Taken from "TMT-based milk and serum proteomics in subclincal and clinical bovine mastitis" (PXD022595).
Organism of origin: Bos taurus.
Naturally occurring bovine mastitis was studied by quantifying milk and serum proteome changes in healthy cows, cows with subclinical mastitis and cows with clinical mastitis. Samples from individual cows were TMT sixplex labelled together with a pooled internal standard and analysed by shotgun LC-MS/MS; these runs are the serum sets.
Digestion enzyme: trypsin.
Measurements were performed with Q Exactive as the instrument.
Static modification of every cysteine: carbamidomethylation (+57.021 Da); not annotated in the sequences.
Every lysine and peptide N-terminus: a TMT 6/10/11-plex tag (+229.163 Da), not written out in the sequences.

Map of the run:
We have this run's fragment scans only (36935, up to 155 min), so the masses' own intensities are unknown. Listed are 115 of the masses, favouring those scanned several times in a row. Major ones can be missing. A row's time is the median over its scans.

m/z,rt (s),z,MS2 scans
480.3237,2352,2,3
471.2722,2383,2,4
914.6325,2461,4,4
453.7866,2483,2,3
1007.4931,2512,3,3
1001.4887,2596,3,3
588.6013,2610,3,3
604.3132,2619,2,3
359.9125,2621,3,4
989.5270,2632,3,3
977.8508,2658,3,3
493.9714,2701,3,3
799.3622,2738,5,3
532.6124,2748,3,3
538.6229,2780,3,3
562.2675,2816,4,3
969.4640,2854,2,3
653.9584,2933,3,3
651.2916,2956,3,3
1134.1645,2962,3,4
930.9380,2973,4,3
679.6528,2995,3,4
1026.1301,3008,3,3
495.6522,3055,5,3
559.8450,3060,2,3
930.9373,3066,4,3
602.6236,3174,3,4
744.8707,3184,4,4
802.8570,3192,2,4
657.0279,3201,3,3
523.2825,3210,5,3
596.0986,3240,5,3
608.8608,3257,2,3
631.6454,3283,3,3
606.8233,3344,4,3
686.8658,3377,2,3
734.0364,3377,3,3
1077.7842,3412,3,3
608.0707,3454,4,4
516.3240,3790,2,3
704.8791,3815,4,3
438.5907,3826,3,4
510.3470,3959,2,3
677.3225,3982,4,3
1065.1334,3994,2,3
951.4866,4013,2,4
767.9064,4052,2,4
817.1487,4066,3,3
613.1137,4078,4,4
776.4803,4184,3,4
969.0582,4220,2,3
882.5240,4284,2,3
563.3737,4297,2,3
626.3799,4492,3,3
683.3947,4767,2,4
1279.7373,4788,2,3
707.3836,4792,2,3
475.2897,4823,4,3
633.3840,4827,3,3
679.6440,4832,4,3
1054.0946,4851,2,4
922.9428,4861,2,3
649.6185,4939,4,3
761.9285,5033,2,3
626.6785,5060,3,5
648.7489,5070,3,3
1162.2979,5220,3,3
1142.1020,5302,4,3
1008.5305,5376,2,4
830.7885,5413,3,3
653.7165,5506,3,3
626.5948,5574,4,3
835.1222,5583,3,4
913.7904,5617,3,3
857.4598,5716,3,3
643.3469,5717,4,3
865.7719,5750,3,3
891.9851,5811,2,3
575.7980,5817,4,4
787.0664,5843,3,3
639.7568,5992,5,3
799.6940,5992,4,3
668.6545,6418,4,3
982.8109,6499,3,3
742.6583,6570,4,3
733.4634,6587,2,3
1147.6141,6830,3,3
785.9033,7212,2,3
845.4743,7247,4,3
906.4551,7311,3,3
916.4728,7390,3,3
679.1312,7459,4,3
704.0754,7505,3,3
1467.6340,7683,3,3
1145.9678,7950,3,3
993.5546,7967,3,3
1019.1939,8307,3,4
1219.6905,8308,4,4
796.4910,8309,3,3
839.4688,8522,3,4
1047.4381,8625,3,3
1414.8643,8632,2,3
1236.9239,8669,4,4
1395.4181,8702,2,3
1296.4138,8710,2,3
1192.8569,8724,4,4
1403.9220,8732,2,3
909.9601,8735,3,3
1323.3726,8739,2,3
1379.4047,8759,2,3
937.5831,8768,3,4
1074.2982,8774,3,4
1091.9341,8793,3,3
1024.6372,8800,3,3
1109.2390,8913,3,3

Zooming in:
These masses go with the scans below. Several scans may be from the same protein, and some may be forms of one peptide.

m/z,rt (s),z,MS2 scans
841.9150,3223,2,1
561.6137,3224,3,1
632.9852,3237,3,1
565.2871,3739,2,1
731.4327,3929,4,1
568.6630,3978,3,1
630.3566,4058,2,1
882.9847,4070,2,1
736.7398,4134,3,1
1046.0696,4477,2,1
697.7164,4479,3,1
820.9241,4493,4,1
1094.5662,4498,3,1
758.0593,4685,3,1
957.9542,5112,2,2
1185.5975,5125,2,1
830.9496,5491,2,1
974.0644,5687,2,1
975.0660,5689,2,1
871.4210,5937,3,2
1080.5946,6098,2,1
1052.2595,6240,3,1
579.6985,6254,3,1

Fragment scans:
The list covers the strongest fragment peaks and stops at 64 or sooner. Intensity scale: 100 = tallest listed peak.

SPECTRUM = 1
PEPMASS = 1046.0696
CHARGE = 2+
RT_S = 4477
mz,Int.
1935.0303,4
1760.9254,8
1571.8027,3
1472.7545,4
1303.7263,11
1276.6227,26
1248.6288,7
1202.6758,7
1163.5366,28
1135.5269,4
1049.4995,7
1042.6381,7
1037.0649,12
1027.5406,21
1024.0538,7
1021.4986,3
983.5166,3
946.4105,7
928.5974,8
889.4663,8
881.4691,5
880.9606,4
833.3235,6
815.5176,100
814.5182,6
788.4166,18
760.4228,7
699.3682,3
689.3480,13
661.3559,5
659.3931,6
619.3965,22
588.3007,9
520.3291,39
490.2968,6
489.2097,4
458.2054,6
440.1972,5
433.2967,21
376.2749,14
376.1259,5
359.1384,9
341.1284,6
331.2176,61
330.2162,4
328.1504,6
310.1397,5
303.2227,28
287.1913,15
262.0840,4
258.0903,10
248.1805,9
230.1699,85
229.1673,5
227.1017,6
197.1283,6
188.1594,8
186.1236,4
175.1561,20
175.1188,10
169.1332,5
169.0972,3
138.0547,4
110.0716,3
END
Plausible peptides:
#1 TPCTVTCNIPVVSGK (99%)
Source protein: Fibrinogen beta chain (FGB, P02676)
Matched peaks: 376.2749 = y1, 433.2967 = y2, 520.3291 = y3, 619.3965 = y4, 815.5176 = y6, 928.5974 = y7, 1042.6381 = y8, 1202.6758 = y9, 1303.7263 = y10, 1760.9254 = y14, 880.9606 = y14++, 331.2176 = b1, 588.3007 = b3, 689.3480 = b4, 788.4166 = b5, 889.4663 = b6, 1049.4995 = b7, 1163.5366 = b8, 1276.6227 = b9, 1472.7545 = b11, 1571.8027 = b12, 303.2227 = a1, 661.3559 = a4, 760.4228 = a5, 1021.4986 = a7, 1248.6288 = a9, 1037.0649 = parent-H2O++, 169.1332 = internal PV-CO, 197.1283 = internal PV, 258.0903 = internal PC, 262.0840 = internal CT, 341.1284 = internal PCT-H2O, 359.1384 = internal PCT, 376.1259 = internal TCN, 458.2054 = internal PCTV, 489.2097 = internal TCNI, 230.1699 = tag ion, 881.4691 = y14++ isotope

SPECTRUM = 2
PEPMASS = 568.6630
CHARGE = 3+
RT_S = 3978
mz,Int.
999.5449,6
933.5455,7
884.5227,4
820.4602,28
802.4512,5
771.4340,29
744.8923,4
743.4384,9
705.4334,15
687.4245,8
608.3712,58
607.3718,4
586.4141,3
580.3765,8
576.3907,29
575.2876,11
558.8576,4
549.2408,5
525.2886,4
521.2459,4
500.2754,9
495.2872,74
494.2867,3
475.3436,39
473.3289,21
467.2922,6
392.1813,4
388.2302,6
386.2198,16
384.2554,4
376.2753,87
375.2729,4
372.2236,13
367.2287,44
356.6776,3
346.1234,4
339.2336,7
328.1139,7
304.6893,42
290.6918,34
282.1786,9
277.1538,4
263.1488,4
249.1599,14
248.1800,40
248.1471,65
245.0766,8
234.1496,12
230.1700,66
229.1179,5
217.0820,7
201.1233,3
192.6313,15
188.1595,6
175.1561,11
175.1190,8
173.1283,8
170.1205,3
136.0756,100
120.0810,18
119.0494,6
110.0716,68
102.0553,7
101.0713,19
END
Plausible peptides:
#1 HQLYIDETVK (99%)
Source protein: Fibrinogen beta chain (FGB, P02676)
Matched peaks: 376.2753 = y1, 475.3436 = y2, 576.3907 = y3, 705.4334 = y4, 820.4602 = y5, 933.5455 = y6, 367.2287 = b1, 495.2872 = b2, 248.1471 = b2++, 608.3712 = b3, 304.6893 = b3++, 771.4340 = b4, 386.2198 = b4++, 884.5227 = b5, 999.5449 = b6, 500.2754 = b6++, 687.4245 = y4-H2O, 802.4512 = y5-H2O, 339.2336 = a1, 467.2922 = a2, 580.3765 = a3, 743.4384 = a4, 173.1283 = internal TV-CO, 201.1233 = internal TV, 217.0820 = internal DE-CO, 229.1179 = internal ID, 245.0766 = internal DE, 249.1599 = internal LY-CO, 277.1538 = internal LY, 328.1139 = internal DET-H2O, 346.1234 = internal DET, 392.1813 = internal YID, 101.0713 = Q immonium, 102.0553 = E immonium, 110.0716 = H immonium, 136.0756 = Y immonium, 230.1700 = tag ion

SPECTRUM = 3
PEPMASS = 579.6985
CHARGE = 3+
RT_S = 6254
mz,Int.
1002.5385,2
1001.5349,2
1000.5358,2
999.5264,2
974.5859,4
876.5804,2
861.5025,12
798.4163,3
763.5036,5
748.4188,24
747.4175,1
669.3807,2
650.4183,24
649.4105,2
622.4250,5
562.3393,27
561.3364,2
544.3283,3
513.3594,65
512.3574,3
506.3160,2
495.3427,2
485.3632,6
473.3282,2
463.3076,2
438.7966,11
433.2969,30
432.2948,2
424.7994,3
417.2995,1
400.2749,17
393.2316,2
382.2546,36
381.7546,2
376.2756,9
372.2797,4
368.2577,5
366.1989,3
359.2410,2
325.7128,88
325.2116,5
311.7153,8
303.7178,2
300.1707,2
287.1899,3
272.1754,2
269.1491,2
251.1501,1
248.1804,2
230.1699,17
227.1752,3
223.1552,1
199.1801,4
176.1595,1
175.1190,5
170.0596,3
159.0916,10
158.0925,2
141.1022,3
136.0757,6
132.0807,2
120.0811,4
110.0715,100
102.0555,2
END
Plausible peptides:
#1 GLLHLLLWEGK (99%)
Source protein: Complement C4 (C4, P01030)
Matched peaks: 376.2756 = y1, 433.2969 = y2, 562.3393 = y3, 748.4188 = y4, 861.5025 = y5, 974.5859 = y6, 287.1899 = b1, 400.2749 = b2, 513.3594 = b3, 650.4183 = b4, 325.7128 = b4++, 763.5036 = b5, 382.2546 = b5++, 876.5804 = b6, 438.7966 = b6++, 495.3427 = b7++, 544.3283 = y3-H2O, 366.1989 = y4-NH3++, 372.2797 = a2, 485.3632 = a3, 622.4250 = a4, 199.1801 = internal LL-CO, 223.1552 = internal LH-CO, 227.1752 = internal LL, 251.1501 = internal LH, 272.1754 = internal LW-CO, 300.1707 = internal LW, 102.0555 = E immonium, 110.0715 = H immonium, 159.0916 = W immonium, 230.1699 = tag ion

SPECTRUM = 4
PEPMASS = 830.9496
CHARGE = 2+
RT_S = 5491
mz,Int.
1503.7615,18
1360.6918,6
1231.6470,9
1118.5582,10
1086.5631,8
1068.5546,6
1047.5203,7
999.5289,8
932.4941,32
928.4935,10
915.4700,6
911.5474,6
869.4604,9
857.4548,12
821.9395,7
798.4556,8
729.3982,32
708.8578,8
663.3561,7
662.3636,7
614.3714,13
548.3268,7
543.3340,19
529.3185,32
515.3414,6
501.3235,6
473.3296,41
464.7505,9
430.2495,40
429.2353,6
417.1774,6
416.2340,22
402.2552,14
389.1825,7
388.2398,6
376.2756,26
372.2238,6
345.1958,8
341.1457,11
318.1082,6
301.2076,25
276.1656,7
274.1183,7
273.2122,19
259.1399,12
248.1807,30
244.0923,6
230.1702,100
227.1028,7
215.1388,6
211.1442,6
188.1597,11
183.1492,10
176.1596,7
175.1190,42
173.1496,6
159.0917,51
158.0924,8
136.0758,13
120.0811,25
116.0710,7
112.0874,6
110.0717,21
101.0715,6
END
Plausible peptides:
#1 AELADQAASWLTR (99%)
Source protein: Complement C4 (C4, P01030)
Matched peaks: 175.1190 = y1, 276.1656 = y2, 662.3636 = y5, 932.4941 = y8, 1047.5203 = y9, 1118.5582 = y10, 1231.6470 = y11, 1360.6918 = y12, 301.2076 = b1, 430.2495 = b2, 543.3340 = b3, 614.3714 = b4, 729.3982 = b5, 857.4548 = b6, 928.4935 = b7, 999.5289 = b8, 1086.5631 = b9, 158.0924 = y1-NH3, 259.1399 = y2-NH3, 372.2238 = y3-NH3, 915.4700 = y8-NH3, 1068.5546 = b9-H2O, 273.2122 = a1, 402.2552 = a2, 515.3414 = a3, 821.9395 = parent-H2O++, 215.1388 = internal LT, 244.0923 = internal DQ, 274.1183 = internal SW, 101.0715 = Q immonium, 112.0874 = R-NH3 immonium, 159.0917 = W immonium, 230.1702 = tag ion

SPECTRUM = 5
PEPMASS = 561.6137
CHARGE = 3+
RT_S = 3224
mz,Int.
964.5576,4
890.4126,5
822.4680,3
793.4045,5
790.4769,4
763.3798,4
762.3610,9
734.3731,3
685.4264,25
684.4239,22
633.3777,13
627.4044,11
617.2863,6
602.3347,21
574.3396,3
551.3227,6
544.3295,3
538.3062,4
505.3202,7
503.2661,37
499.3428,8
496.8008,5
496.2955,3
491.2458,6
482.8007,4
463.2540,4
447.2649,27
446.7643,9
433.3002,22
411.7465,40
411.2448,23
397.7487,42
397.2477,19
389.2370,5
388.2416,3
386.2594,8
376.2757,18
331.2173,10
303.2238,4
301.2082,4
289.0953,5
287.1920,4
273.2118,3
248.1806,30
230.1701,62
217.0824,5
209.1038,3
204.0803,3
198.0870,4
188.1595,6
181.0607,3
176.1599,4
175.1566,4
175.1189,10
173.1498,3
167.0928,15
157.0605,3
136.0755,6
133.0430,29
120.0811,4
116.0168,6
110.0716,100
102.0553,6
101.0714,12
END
Plausible peptides:
#1 SADVCQCAEGK (99%)
Source protein: Complement C4 (C4, P01030)
Matched peaks: 376.2757 = y1, 433.3002 = y2, 633.3777 = y4, 793.4045 = y5, 388.2416 = b2, 503.2661 = b3, 602.3347 = b4, 762.3610 = b5, 890.4126 = b6, 544.3295 = y3-H2O, 574.3396 = a4, 734.3731 = a5, 101.0714 = Q immonium, 102.0553 = E immonium, 133.0430 = C(cam) immonium, 230.1701 = tag ion

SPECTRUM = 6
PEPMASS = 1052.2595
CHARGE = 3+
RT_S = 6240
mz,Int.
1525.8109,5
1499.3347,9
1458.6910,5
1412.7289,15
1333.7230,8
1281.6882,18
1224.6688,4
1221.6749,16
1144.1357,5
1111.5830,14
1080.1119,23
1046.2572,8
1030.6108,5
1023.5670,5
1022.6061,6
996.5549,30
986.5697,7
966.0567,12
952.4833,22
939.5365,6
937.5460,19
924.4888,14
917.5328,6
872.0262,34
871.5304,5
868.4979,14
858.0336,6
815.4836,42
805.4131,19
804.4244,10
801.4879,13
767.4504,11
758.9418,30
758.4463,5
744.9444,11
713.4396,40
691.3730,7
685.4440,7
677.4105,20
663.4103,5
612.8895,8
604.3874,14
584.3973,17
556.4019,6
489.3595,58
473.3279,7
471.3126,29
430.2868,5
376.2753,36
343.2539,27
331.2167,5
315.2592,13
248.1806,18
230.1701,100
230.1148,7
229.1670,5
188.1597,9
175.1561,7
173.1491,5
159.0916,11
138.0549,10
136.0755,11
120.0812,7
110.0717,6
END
Plausible peptides:
#1 LQLEPGKEYLIMGLDGATYDLK (99%)
Source protein: Complement C4 (C4, P01030)
Matched peaks: 376.2753 = y1, 489.3595 = y2, 604.3874 = y3, 767.4504 = y4, 868.4979 = y5, 939.5365 = y6, 996.5549 = y7, 1111.5830 = y8, 1224.6688 = y9, 1281.6882 = y10, 1412.7289 = y11, 1525.8109 = y12, 1221.6749 = y18++, 343.2539 = b1, 471.3126 = b2, 584.3973 = b3, 713.4396 = b4, 612.8895 = b7++, 677.4105 = b8++, 758.9418 = b9++, 815.4836 = b10++, 872.0262 = b11++, 937.5460 = b12++, 966.0567 = b13++, 1022.6061 = b14++, 1080.1119 = b15++, 1144.1357 = b17++, 315.2592 = a1, 556.4019 = a3, 685.4440 = a4, 1046.2572 = parent-H2O+++, 230.1148 = internal GAT, 917.5328 = internal PGKEYL, 136.0755 = Y immonium, 230.1701 = tag ion

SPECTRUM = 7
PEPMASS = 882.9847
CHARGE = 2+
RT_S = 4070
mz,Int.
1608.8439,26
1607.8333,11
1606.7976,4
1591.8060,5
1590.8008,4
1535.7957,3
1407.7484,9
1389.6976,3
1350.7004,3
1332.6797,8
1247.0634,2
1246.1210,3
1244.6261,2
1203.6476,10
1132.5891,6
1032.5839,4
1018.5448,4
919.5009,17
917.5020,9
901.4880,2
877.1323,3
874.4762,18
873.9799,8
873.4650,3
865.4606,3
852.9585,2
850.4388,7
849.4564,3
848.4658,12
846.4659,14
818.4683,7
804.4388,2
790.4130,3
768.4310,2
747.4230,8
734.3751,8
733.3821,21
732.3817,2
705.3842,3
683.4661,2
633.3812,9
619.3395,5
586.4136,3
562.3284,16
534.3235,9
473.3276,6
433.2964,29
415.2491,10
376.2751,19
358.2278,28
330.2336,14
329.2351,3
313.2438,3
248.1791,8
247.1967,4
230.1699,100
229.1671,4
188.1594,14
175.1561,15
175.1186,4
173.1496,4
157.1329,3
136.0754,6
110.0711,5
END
Plausible peptides:
#1 QGFGNIATNAEGK (99%)
Source protein: Fibrinogen beta chain (FGB, P02676)
Matched peaks: 376.2751 = y1, 433.2964 = y2, 633.3812 = y4, 747.4230 = y5, 848.4658 = y6, 919.5009 = y7, 1032.5839 = y8, 1350.7004 = y11, 1407.7484 = y12, 358.2278 = b1, 415.2491 = b2, 562.3284 = b3, 619.3395 = b4, 733.3821 = b5, 846.4659 = b6, 917.5020 = b7, 1018.5448 = b8, 1132.5891 = b9, 1203.6476 = b10, 1332.6797 = b11, 1389.6976 = b12, 901.4880 = y7-H2O, 330.2336 = a1, 534.3235 = a3, 705.3842 = a5, 818.4683 = a6, 873.9799 = parent-H2O++, 874.4762 = parent-NH3++, 230.1699 = tag ion

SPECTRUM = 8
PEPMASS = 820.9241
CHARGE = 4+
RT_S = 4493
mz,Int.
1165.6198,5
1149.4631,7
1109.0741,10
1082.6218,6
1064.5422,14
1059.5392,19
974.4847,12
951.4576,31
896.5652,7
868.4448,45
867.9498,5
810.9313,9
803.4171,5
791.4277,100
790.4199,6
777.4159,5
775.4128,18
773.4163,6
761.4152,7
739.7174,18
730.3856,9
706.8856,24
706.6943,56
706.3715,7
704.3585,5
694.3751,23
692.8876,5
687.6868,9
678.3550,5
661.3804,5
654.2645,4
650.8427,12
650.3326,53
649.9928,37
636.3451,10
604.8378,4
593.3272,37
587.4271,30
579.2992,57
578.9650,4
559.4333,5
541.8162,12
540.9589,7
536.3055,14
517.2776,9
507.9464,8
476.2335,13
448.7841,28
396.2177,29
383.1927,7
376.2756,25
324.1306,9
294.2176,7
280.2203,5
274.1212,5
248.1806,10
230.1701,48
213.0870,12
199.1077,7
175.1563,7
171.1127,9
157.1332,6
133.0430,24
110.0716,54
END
Plausible peptides:
#1 KPPDADGCLHADPDLGVLCPTGCK (99%)
Source protein: Fibrinogen beta chain (FGB, P02676)
Matched peaks: 376.2756 = y1, 536.3055 = y2, 593.3272 = y3, 694.3751 = y4, 791.4277 = y5, 396.2177 = y5++, 951.4576 = y6, 476.2335 = y6++, 1064.5422 = y7, 587.4271 = b1, 294.2176 = b1++, 896.5652 = b4, 448.7841 = b4++, 1082.6218 = b6, 541.8162 = b6++, 706.8856 = b9++, 775.4128 = b10++, 517.2776 = b10+++, 810.9313 = b11++, 540.9589 = b11+++, 868.4448 = b12++, 579.2992 = b12+++, 974.4847 = b14++, 649.9928 = b14+++, 687.6868 = b15+++, 1059.5392 = b16++, 706.6943 = b16+++, 1109.0741 = b17++, 739.7174 = b17+++, 1165.6198 = b18++, 777.4159 = b18+++, 559.4333 = a1, 171.1127 = internal LG, 199.1077 = internal PT, 213.0870 = internal PD, 274.1212 = internal CL, 324.1306 = internal HAD, 383.1927 = internal PDLG, 110.0716 = H immonium, 133.0430 = C(cam) immonium, 230.1701 = tag ion, 650.3326 = b14+++ isotope

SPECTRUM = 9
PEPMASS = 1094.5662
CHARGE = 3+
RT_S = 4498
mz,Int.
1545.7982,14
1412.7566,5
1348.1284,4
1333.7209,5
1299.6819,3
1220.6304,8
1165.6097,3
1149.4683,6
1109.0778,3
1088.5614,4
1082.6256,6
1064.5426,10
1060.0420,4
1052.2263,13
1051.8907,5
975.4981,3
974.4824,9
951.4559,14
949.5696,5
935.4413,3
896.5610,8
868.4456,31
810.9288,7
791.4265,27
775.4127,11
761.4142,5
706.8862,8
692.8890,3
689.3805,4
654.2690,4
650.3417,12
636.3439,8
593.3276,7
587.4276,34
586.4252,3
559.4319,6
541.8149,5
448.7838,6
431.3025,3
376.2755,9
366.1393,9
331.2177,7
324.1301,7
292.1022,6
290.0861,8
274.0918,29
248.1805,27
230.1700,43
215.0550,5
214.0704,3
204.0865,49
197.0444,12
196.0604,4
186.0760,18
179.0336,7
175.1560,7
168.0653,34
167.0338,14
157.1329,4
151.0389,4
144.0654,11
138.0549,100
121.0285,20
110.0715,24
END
Plausible peptides:
#1 KPPDADGCLHADPDLGVLCPTGCK as its M+1 isotope (99%)
Source protein: Fibrinogen beta chain (FGB, P02676)
Matched peaks: 376.2755 = y1, 593.3276 = y3, 791.4265 = y5, 951.4559 = y6, 1064.5426 = y7, 1220.6304 = y9, 1333.7209 = y10, 1545.7982 = y12, 587.4276 = b1, 896.5610 = b4, 448.7838 = b4++, 1082.6256 = b6, 541.8149 = b6++, 1299.6819 = b8, 650.3417 = b8++, 1412.7566 = b9, 706.8862 = b9++, 775.4127 = b10++, 810.9288 = b11++, 868.4456 = b12++, 974.4824 = b14++, 1109.0778 = b17++, 1165.6097 = b18++, 559.4319 = a1, 1088.5614 = parent-NH3+++, 324.1301 = internal HAD, 110.0715 = H immonium, 230.1700 = tag ion

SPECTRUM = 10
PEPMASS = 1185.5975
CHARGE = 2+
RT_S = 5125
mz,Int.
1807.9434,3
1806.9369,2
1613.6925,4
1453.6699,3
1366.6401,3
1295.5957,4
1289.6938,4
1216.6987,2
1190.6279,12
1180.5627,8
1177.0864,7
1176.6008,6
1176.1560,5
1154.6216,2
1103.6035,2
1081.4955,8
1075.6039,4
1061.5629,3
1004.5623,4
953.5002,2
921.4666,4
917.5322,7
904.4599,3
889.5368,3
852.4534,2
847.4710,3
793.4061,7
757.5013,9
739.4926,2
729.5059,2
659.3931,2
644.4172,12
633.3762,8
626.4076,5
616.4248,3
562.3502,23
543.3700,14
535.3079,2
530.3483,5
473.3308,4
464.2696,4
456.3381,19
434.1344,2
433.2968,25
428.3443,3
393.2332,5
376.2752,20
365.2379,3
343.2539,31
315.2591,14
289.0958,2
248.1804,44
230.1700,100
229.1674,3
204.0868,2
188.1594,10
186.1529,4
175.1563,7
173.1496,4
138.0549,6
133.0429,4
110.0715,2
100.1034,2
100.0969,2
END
Compared with scan 5, the neutral mass is about 687.36 Da heavier. Shared peaks include scan 5's y1, y2, y4 and y5. Moved by the same mass: scan 5's b2 to 1075.6039 (b8 here), b3 to 1190.6279 (b9 here), b4 to 1289.6938 (b10 here).
Plausible peptides:
#1 LLSTLCSADVCQCAEGK (99%)
Source protein: Complement C4 (C4, P01030)
Matched peaks: 376.2752 = y1, 433.2968 = y2, 633.3762 = y4, 793.4061 = y5, 921.4666 = y6, 1081.4955 = y7, 1180.5627 = y8, 1295.5957 = y9, 1366.6401 = y10, 1453.6699 = y11, 1613.6925 = y12, 343.2539 = b1, 456.3381 = b2, 543.3700 = b3, 644.4172 = b4, 757.5013 = b5, 917.5322 = b6, 1004.5623 = b7, 1075.6039 = b8, 1190.6279 = b9, 1289.6938 = b10, 626.4076 = b4-H2O, 739.4926 = b5-H2O, 315.2591 = a1, 428.3443 = a2, 616.4248 = a4, 729.5059 = a5, 889.5368 = a6, 1176.6008 = parent-H2O++, 1177.0864 = parent-NH3++, 289.0958 = internal CQ, 434.1344 = internal CSAD, 133.0429 = C(cam) immonium, 230.1700 = tag ion

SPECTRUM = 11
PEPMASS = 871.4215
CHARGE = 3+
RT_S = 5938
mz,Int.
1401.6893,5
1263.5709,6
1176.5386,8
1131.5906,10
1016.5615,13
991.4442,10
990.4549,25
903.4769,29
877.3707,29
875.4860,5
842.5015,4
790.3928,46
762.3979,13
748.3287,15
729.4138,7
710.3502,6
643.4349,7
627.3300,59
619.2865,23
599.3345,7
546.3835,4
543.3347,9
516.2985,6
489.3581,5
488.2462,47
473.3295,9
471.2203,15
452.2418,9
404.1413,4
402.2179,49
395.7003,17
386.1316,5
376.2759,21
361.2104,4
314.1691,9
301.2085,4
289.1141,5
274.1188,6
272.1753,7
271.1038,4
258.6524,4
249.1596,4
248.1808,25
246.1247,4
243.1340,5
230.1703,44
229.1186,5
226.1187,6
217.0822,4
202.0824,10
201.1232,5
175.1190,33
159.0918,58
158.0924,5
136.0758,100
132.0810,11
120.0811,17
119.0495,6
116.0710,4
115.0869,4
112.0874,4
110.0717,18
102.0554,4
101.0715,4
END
Plausible peptides:
#1 GDPQYLLDSNSW(+15.99)IEEMPSER as its M+1 isotope (85%)
Source protein: Complement C4 (C4, P01030)
Matched peaks: 175.1190 = y1, 488.2462 = y4, 619.2865 = y5, 748.3287 = y6, 877.3707 = y7, 990.4549 = y8, 402.2179 = b2, 627.3300 = b4, 790.3928 = b5, 903.4769 = b6, 1016.5615 = b7, 1131.5906 = b8, 158.0924 = y1-NH3, 471.2203 = y4-NH3, 1401.6893 = b11-H2O, 599.3345 = a4, 762.3979 = a5, 875.4860 = a6, 201.1232 = internal LD-CO, 202.0824 = internal SN, 217.0822 = internal SE, 226.1187 = internal PQ, 229.1186 = internal LD, 243.1340 = internal IE, 271.1038 = internal SNS-H2O, 289.1141 = internal SNS, 404.1413 = internal DSNS, 101.0715 = Q immonium, 102.0554 = E immonium, 112.0874 = R-NH3 immonium, 136.0758 = Y immonium, 159.0918 = W immonium, 230.1703 = tag ion

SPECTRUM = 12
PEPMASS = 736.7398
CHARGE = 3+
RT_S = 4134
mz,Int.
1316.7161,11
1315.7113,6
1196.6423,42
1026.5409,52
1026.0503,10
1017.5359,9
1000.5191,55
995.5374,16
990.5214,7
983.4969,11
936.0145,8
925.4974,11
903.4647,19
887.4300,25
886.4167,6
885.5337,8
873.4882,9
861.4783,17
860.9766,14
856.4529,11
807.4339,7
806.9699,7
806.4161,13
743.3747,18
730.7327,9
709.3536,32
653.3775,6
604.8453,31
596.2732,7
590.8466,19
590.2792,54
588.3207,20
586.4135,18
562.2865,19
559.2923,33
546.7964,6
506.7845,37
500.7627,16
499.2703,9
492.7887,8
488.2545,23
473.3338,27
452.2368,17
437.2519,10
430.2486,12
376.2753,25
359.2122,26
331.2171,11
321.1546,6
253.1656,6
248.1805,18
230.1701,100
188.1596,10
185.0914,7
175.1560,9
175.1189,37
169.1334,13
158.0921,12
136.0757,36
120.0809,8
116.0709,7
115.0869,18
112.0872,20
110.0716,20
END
Plausible peptides:
#1 EEAPSLRPVPPPISGGGYR (99%)
Source protein: Fibrinogen beta chain (FGB, P02676)
Matched peaks: 175.1189 = y1, 596.2732 = y6, 709.3536 = y7, 806.4161 = y8, 903.4647 = y9, 452.2368 = y9++, 1000.5191 = y10, 500.7627 = y10++, 1196.6423 = y12, 860.9766 = y17++, 925.4974 = y18++, 359.2122 = b1, 488.2545 = b2, 559.2923 = b3, 743.3747 = b5, 856.4529 = b6, 506.7845 = b7++, 604.8453 = b9++, 653.3775 = b10++, 806.9699 = b13++, 936.0145 = b17++, 1017.5359 = b18++, 158.0921 = y1-NH3, 321.1546 = y2-NH3, 983.4969 = y10-NH3, 995.5374 = b7-NH3, 546.7964 = b8-NH3++, 331.2171 = a1, 730.7327 = parent-H2O+++, 185.0914 = internal PS, 112.0872 = R-NH3 immonium, 136.0757 = Y immonium, 230.1701 = tag ion, 861.4783 = y17++ isotope

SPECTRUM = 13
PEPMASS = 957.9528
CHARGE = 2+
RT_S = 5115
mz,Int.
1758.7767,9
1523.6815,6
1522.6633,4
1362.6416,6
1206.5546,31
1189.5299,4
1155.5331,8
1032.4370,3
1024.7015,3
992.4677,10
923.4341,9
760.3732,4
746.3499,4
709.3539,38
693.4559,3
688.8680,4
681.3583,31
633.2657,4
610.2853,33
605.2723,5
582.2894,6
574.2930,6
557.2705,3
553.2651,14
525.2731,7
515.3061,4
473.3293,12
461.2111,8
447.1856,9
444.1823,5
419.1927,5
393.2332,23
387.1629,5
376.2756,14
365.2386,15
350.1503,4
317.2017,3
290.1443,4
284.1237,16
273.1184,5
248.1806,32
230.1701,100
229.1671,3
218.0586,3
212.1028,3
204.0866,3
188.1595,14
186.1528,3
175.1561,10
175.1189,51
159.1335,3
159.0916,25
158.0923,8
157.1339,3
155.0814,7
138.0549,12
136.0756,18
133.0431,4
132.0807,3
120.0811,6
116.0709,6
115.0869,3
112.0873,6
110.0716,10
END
Plausible peptides:
#1 YCGVPGEYWLGNDR (99%)
Source protein: Fibrinogen beta chain (FGB, P02676)
Matched peaks: 175.1189 = y1, 290.1443 = y2, 461.2111 = y4, 574.2930 = y5, 760.3732 = y6, 923.4341 = y7, 1206.5546 = y10, 1362.6416 = y12, 1522.6633 = y13, 393.2332 = b1, 553.2651 = b2, 610.2853 = b3, 709.3539 = b4, 992.4677 = b7, 1155.5331 = b8, 158.0923 = y1-NH3, 273.1184 = y2-NH3, 387.1629 = y3-NH3, 444.1823 = y4-NH3, 557.2705 = y5-NH3, 1189.5299 = y10-NH3, 365.2386 = a1, 525.2731 = a2, 582.2894 = a3, 681.3583 = a4, 155.0814 = internal PG, 218.0586 = internal CG, 284.1237 = internal PGE, 350.1503 = internal YW, 447.1856 = internal PGEY, 633.2657 = internal PGEYW, 746.3499 = internal PGEYWL, 112.0873 = R-NH3 immonium, 133.0431 = C(cam) immonium, 136.0756 = Y immonium, 159.0916 = W immonium, 230.1701 = tag ion

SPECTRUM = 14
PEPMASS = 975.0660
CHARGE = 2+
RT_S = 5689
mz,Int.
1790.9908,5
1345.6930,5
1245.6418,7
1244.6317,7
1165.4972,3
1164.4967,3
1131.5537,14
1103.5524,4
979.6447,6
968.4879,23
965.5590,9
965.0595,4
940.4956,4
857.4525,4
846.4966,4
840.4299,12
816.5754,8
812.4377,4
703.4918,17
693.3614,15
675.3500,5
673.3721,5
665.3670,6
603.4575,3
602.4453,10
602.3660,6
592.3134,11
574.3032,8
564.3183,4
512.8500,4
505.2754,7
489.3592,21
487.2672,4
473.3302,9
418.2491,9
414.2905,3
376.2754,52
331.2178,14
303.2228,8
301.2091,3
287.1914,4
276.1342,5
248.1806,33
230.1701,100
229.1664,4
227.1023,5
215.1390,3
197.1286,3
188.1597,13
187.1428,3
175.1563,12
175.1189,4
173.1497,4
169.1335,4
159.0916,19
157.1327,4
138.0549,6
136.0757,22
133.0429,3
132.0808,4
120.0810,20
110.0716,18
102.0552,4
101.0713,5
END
Plausible peptides:
#1 TSSSTFQYITLLK as its M+2 isotope (99%)
Source protein: Fibrinogen beta chain (FGB, P02676)
Matched peaks: 376.2754 = y1, 489.3592 = y2, 602.4453 = y3, 703.4918 = y4, 816.5754 = y5, 979.6447 = y6, 331.2178 = b1, 418.2491 = b2, 592.3134 = b4, 693.3614 = b5, 840.4299 = b6, 968.4879 = b7, 1131.5537 = b8, 1244.6317 = b9, 1345.6930 = b10, 487.2672 = b3-H2O, 574.3032 = b4-H2O, 675.3500 = b5-H2O, 303.2228 = a1, 564.3183 = a4, 665.3670 = a5, 812.4377 = a6, 940.4956 = a7, 1103.5524 = a8, 965.0595 = parent-H2O++, 965.5590 = parent-NH3++, 187.1428 = internal IT-CO, 197.1286 = internal IT-H2O, 215.1390 = internal IT, 276.1342 = internal FQ, 101.0713 = Q immonium, 120.0810 = F immonium, 136.0757 = Y immonium, 230.1701 = tag ion, 1245.6418 = b9 isotope

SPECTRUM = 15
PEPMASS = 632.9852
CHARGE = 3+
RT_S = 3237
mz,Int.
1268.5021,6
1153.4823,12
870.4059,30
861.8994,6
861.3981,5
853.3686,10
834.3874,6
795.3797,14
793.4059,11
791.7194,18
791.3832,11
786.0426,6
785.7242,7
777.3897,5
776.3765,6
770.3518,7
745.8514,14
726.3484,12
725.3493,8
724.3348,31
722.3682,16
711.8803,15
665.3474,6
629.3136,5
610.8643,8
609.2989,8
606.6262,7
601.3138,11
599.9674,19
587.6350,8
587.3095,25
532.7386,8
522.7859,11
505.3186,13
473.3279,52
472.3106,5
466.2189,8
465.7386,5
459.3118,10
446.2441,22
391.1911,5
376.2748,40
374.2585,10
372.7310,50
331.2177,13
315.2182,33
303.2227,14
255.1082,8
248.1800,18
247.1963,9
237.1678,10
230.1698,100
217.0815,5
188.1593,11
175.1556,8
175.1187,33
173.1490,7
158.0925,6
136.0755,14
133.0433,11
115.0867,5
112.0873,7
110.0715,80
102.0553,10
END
Plausible peptides:
#1 TDYDEGQDDRPK (99%)
Source protein: Fibrinogen beta chain (FGB, P02676)
Matched peaks: 376.2748 = y1, 473.3279 = y2, 237.1678 = y2++, 315.2182 = y3++, 372.7310 = y4++, 522.7859 = y7++, 587.3095 = y8++, 726.3484 = y10++, 331.2177 = b1, 446.2441 = b2, 724.3348 = b4, 853.3686 = b5, 1153.4823 = b8, 1268.5021 = b9, 303.2227 = a1, 102.0553 = E immonium, 112.0873 = R-NH3 immonium, 136.0755 = Y immonium, 230.1698 = tag ion

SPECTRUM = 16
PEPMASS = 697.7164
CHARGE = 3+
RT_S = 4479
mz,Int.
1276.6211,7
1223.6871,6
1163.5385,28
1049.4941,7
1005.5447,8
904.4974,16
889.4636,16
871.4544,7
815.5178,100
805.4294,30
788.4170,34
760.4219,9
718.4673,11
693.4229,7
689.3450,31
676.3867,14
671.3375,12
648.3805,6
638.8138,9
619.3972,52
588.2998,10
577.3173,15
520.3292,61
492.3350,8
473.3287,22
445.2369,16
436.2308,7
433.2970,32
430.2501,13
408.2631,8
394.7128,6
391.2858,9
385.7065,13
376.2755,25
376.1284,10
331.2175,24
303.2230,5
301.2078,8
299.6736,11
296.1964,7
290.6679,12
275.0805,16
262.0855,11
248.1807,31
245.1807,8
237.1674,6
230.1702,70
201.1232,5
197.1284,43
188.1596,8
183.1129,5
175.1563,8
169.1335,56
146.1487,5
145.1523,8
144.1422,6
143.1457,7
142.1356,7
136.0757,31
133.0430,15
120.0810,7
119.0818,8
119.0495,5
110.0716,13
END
Same neutral mass as scan 1, in a different charge state and at about the same time. Shared peaks include scan 1's b7, b8, b9, y1, y2, y3, y4 and y6.
Plausible peptides:
#1 TPCTVTCNIPVVSGK (99%)
Source protein: Fibrinogen beta chain (FGB, P02676)
Matched peaks: 376.2755 = y1, 433.2970 = y2, 520.3292 = y3, 619.3972 = y4, 718.4673 = y5, 815.5178 = y6, 408.2631 = y6++, 331.2175 = b1, 588.2998 = b3, 689.3450 = b4, 788.4170 = b5, 889.4636 = b6, 1049.4941 = b7, 1163.5385 = b8, 1276.6211 = b9, 671.3375 = b4-H2O, 871.4544 = b6-H2O, 303.2230 = a1, 760.4219 = a5, 169.1335 = internal PV-CO, 183.1129 = internal TV-H2O, 197.1284 = internal PV, 201.1232 = internal TV, 262.0855 = internal CT, 275.0805 = internal CN, 296.1964 = internal PVV, 376.1284 = internal TCN, 133.0430 = C(cam) immonium, 230.1702 = tag ion

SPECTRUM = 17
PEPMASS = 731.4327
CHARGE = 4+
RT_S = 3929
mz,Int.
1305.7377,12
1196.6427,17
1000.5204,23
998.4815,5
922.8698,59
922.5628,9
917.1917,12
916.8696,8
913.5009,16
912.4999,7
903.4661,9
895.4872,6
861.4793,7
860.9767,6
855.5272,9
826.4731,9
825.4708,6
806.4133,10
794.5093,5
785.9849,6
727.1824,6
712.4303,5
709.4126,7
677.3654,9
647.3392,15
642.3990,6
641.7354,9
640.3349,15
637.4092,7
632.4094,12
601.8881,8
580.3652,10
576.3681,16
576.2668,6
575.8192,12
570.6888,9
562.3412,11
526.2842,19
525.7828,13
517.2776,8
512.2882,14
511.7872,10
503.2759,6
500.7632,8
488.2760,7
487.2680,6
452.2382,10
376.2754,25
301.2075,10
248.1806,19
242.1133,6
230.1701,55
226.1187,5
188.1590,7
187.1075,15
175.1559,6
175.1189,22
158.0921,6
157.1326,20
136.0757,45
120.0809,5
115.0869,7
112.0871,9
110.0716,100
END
Relative to scan 12, the neutral mass is about 714.50 Da heavier. The peaks in common include that scan's y1, y8, y9, y9++, y10, y10++, y12 and y17++.
Plausible peptides:
#1 KKEEAPSLRPVPPPISGGGYR (90%)
Source protein: Fibrinogen beta chain (FGB, P02676)
Matched peaks: 175.1189 = y1, 806.4133 = y8, 903.4661 = y9, 452.2382 = y9++, 1000.5204 = y10, 500.7632 = y10++, 1196.6427 = y12, 860.9767 = y17++, 601.8881 = b4++, 637.4092 = b5++, 785.9849 = b8++, 576.3681 = b9+++, 641.7354 = b11+++, 916.8696 = b20+++, 158.0921 = y1-NH3, 855.5272 = b9-NH3++, 727.1824 = parent-NH3++++, 112.0871 = R-NH3 immonium, 136.0757 = Y immonium, 230.1701 = tag ion, 861.4793 = y17++ isotope

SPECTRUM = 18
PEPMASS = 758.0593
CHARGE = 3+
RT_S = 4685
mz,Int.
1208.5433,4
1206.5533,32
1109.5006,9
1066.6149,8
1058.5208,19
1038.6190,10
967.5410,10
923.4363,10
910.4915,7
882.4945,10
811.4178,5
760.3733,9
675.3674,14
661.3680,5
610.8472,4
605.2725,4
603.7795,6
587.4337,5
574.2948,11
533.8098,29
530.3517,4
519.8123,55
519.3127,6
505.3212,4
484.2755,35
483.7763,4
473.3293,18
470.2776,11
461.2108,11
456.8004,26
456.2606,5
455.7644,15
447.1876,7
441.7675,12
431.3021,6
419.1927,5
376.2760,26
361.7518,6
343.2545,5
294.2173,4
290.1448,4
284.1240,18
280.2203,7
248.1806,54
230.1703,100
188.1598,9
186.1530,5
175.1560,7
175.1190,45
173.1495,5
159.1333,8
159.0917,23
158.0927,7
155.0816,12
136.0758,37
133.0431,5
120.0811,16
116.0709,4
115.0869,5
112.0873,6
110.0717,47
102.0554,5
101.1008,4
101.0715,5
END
Compared with scan 13, this peptide measures about 357.27 Da heavier. Recurring here: that scan's y1, y2, y4, y5, y6, y7 and y10. Shifted by that mass: scan 13's b3 to 967.5410 (b4 here), b4 to 1066.6149 (b5 here).
Plausible peptides:
#1 KYCGVPGEYWLGNDR (99%)
Source protein: Fibrinogen beta chain (FGB, P02676)
Matched peaks: 175.1190 = y1, 290.1448 = y2, 461.2108 = y4, 574.2948 = y5, 760.3733 = y6, 923.4363 = y7, 1109.5006 = y9, 1206.5533 = y10, 603.7795 = y10++, 587.4337 = b1, 294.2173 = b1++, 455.7644 = b3++, 967.5410 = b4, 484.2755 = b4++, 1066.6149 = b5, 533.8098 = b5++, 610.8472 = b7++, 675.3674 = b8++, 158.0927 = y1-NH3, 1038.6190 = a5, 284.1240 = internal PGE, 447.1876 = internal PGEY, 102.0554 = E immonium, 112.0873 = R-NH3 immonium, 133.0431 = C(cam) immonium, 136.0758 = Y immonium, 159.0917 = W immonium, 230.1703 = tag ion

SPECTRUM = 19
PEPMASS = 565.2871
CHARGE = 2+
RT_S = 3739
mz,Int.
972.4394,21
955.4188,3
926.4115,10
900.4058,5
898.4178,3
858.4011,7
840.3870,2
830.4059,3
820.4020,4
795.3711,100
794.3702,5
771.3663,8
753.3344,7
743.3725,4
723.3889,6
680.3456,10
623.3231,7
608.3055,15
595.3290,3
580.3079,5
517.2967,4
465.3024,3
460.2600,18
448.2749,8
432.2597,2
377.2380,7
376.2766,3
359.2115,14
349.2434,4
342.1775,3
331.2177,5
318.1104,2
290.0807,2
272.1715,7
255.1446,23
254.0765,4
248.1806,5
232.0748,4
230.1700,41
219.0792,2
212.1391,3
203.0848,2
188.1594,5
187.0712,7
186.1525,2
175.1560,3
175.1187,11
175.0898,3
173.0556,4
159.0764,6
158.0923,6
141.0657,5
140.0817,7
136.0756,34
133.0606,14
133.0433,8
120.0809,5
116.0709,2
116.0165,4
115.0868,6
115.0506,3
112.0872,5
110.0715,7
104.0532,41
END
Plausible peptides:
#1 FACYSPR (99%)
Source protein: Complement C4 (C4, P01030)
Matched peaks: 175.1187 = y1, 272.1715 = y2, 753.3344 = y6, 377.2380 = b1, 448.2749 = b2, 608.3055 = b3, 771.3663 = b4, 858.4011 = b5, 158.0923 = y1-NH3, 255.1446 = y2-NH3, 342.1775 = y3-NH3, 840.3870 = b5-H2O, 349.2434 = a1, 580.3079 = a3, 743.3725 = a4, 830.4059 = a5, 112.0872 = R-NH3 immonium, 120.0809 = F immonium, 133.0433 = C(cam) immonium, 136.0756 = Y immonium, 230.1700 = tag ion

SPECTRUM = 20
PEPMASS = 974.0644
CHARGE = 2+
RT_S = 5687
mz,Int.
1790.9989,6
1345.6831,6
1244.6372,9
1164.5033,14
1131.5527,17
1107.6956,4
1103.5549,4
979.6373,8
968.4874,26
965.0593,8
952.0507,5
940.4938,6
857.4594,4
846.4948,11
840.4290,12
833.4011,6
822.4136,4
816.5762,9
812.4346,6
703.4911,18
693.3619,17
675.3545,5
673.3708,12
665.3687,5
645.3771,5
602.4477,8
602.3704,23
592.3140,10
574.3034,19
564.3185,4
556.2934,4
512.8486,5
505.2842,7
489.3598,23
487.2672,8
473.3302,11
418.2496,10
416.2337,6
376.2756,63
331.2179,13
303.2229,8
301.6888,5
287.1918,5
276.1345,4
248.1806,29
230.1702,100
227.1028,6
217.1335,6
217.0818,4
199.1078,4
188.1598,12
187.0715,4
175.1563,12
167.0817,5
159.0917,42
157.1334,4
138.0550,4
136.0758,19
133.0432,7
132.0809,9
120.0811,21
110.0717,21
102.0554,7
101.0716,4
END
Plausible peptides:
#1 TSSSTFQYITLLK (99%)
Source protein: Fibrinogen beta chain (FGB, P02676)
Matched peaks: 376.2756 = y1, 489.3598 = y2, 602.4477 = y3, 703.4911 = y4, 816.5762 = y5, 979.6373 = y6, 1107.6956 = y7, 331.2179 = b1, 418.2496 = b2, 505.2842 = b3, 592.3140 = b4, 693.3619 = b5, 840.4290 = b6, 968.4874 = b7, 1131.5527 = b8, 1244.6372 = b9, 1345.6831 = b10, 487.2672 = b3-H2O, 574.3034 = b4-H2O, 675.3545 = b5-H2O, 822.4136 = b6-H2O, 303.2229 = a1, 564.3185 = a4, 665.3687 = a5, 812.4346 = a6, 940.4938 = a7, 1103.5549 = a8, 965.0593 = parent-H2O++, 276.1345 = internal FQ, 101.0716 = Q immonium, 120.0811 = F immonium, 136.0758 = Y immonium, 230.1702 = tag ion

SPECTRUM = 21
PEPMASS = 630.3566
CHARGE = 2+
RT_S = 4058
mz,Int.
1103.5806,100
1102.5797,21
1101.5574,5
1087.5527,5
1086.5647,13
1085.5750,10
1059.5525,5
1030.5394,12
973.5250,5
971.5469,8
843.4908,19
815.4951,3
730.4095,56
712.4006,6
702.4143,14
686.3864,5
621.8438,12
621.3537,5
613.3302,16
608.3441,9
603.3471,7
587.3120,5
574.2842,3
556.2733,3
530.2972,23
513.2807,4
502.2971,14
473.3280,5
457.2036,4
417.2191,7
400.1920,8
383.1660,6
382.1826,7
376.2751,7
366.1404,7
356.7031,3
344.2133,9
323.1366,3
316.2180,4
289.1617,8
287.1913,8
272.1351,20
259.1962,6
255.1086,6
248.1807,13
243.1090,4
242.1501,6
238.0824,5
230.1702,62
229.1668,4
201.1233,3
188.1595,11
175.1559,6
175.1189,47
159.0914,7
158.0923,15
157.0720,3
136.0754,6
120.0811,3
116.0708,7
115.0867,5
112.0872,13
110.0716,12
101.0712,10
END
Plausible peptides:
#1 GGWTVIQNR (99%)
Source protein: Fibrinogen beta chain (FGB, P02676)
Matched peaks: 175.1189 = y1, 289.1617 = y2, 417.2191 = y3, 973.5250 = y8, 287.1913 = b1, 344.2133 = b2, 530.2972 = b3, 730.4095 = b5, 843.4908 = b6, 971.5469 = b7, 158.0923 = y1-NH3, 272.1351 = y2-NH3, 400.1920 = y3-NH3, 513.2807 = y4-NH3, 356.7031 = y6-H2O++, 613.3302 = b4-H2O, 712.4006 = b5-H2O, 259.1962 = a1, 316.2180 = a2, 502.2971 = a3, 702.4143 = a5, 815.4951 = a6, 621.3537 = parent-H2O++, 621.8438 = parent-NH3++, 201.1233 = internal TV, 242.1501 = internal IQ, 243.1090 = internal QN, 101.0712 = Q immonium, 112.0872 = R-NH3 immonium, 159.0914 = W immonium, 230.1702 = tag ion

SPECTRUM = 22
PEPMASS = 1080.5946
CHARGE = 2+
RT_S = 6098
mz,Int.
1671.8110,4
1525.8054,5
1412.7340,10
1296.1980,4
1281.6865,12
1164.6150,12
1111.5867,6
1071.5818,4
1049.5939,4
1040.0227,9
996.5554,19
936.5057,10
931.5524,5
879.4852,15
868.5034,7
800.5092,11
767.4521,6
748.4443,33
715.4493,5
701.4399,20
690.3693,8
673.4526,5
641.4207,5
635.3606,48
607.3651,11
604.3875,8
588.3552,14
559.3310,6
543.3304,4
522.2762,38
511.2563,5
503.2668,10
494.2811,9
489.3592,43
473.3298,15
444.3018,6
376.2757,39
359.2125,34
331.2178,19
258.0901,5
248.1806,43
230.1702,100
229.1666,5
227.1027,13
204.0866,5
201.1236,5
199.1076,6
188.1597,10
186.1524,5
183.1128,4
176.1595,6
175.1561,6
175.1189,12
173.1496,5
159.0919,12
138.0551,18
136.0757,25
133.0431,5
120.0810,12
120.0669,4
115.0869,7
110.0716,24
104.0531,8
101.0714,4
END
Relative to scan 6, the neutral mass is about 994.58 Da lighter. Shared peaks include that scan's y3, y4, y5, y7, y8, y10, y11 and y12.
Plausible peptides:
#1 EYLIMGLDGATYDLK (90%)
Source protein: Complement C4 (C4, P01030)
Matched peaks: 376.2757 = y1, 489.3592 = y2, 604.3875 = y3, 767.4521 = y4, 868.5034 = y5, 996.5554 = y7, 1111.5867 = y8, 1281.6865 = y10, 1412.7340 = y11, 1525.8054 = y12, 359.2125 = b1, 522.2762 = b2, 635.3606 = b3, 748.4443 = b4, 879.4852 = b5, 936.5057 = b6, 1049.5939 = b7, 1164.6150 = b8, 1671.8110 = b13, 331.2178 = a1, 494.2811 = a2, 607.3651 = a3, 1071.5818 = parent-H2O++, 104.0531 = M immonium, 136.0757 = Y immonium, 230.1702 = tag ion

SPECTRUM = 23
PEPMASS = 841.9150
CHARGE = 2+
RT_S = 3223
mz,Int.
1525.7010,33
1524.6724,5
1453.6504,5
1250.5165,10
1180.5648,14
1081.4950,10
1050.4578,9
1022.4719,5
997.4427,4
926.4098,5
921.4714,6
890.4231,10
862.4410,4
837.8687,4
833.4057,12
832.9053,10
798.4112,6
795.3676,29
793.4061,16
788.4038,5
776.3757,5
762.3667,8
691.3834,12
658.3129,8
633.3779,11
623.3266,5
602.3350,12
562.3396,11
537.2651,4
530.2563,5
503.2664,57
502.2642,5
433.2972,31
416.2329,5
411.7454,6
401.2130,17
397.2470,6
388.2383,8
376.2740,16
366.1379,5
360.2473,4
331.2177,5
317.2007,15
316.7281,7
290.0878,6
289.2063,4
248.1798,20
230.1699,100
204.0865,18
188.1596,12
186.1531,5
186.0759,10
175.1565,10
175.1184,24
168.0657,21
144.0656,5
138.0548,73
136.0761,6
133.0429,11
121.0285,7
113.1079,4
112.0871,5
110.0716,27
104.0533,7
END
The same neutral mass as scan 5, at another charge and at about the same time. Shared peaks include that scan's b3, b4, b5, b6, y1, y2, y4 and y5.
Plausible peptides:
#1 SADVCQCAEGK (99%)
Source protein: Complement C4 (C4, P01030)
Matched peaks: 376.2740 = y1, 433.2972 = y2, 562.3396 = y3, 633.3779 = y4, 793.4061 = y5, 921.4714 = y6, 1081.4950 = y7, 1180.5648 = y8, 317.2007 = b1, 388.2383 = b2, 503.2664 = b3, 602.3350 = b4, 762.3667 = b5, 890.4231 = b6, 1050.4578 = b7, 776.3757 = y5-NH3, 289.2063 = a1, 360.2473 = a2, 832.9053 = parent-H2O++, 833.4057 = parent-NH3++, 133.0429 = C(cam) immonium, 230.1699 = tag ion

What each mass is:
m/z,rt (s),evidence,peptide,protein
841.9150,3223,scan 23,SADVCQCAEGK,C4
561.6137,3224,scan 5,SADVCQCAEGK,C4
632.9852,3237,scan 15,TDYDEGQDDRPK,FGB
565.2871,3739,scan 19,FACYSPR,C4
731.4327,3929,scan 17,KKEEAPSLRPVPPPISGGGYR,FGB
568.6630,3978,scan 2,HQLYIDETVK,FGB
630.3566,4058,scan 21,GGWTVIQNR,FGB
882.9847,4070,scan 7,QGFGNIATNAEGK,FGB
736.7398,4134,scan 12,EEAPSLRPVPPPISGGGYR,FGB
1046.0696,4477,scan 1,TPCTVTCNIPVVSGK,FGB
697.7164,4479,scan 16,TPCTVTCNIPVVSGK,FGB
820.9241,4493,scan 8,KPPDADGCLHADPDLGVLCPTGCK,FGB
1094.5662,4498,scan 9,KPPDADGCLHADPDLGVLCPTGCK as its M+1 isotope,FGB
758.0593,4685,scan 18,KYCGVPGEYWLGNDR,FGB
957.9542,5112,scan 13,YCGVPGEYWLGNDR,FGB
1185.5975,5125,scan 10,LLSTLCSADVCQCAEGK,C4
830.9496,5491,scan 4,AELADQAASWLTR,C4
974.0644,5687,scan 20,TSSSTFQYITLLK,FGB
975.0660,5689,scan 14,TSSSTFQYITLLK as its M+2 isotope,FGB
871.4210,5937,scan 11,GDPQYLLDSNSW(+15.99)IEEMPSER as its M+1 isotope,C4
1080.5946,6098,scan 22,EYLIMGLDGATYDLK,C4
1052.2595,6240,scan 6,LQLEPGKEYLIMGLDGATYDLK,C4
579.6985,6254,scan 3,GLLHLLLWEGK,C4

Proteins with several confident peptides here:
- Scans 1, 2, 7, 8, 9, 12, 13, 14, 15, 16, 17, 18, 20 and 21: 11 peptides of Fibrinogen beta chain (FGB, P02676). These scans cover residues 4-15, 29-49, 65-88, 117-129, 156-165, 202-216, 254-262 and 278-305 of its 468 residues.
- Scans 3, 4, 5, 6, 10, 11, 19, 22 and 23: 8 peptides of Complement C4 (C4, P01030). These scans cover residues 1265-1288, 1575-1591, 1613-1619 and 1672-1713 of its 1741 residues.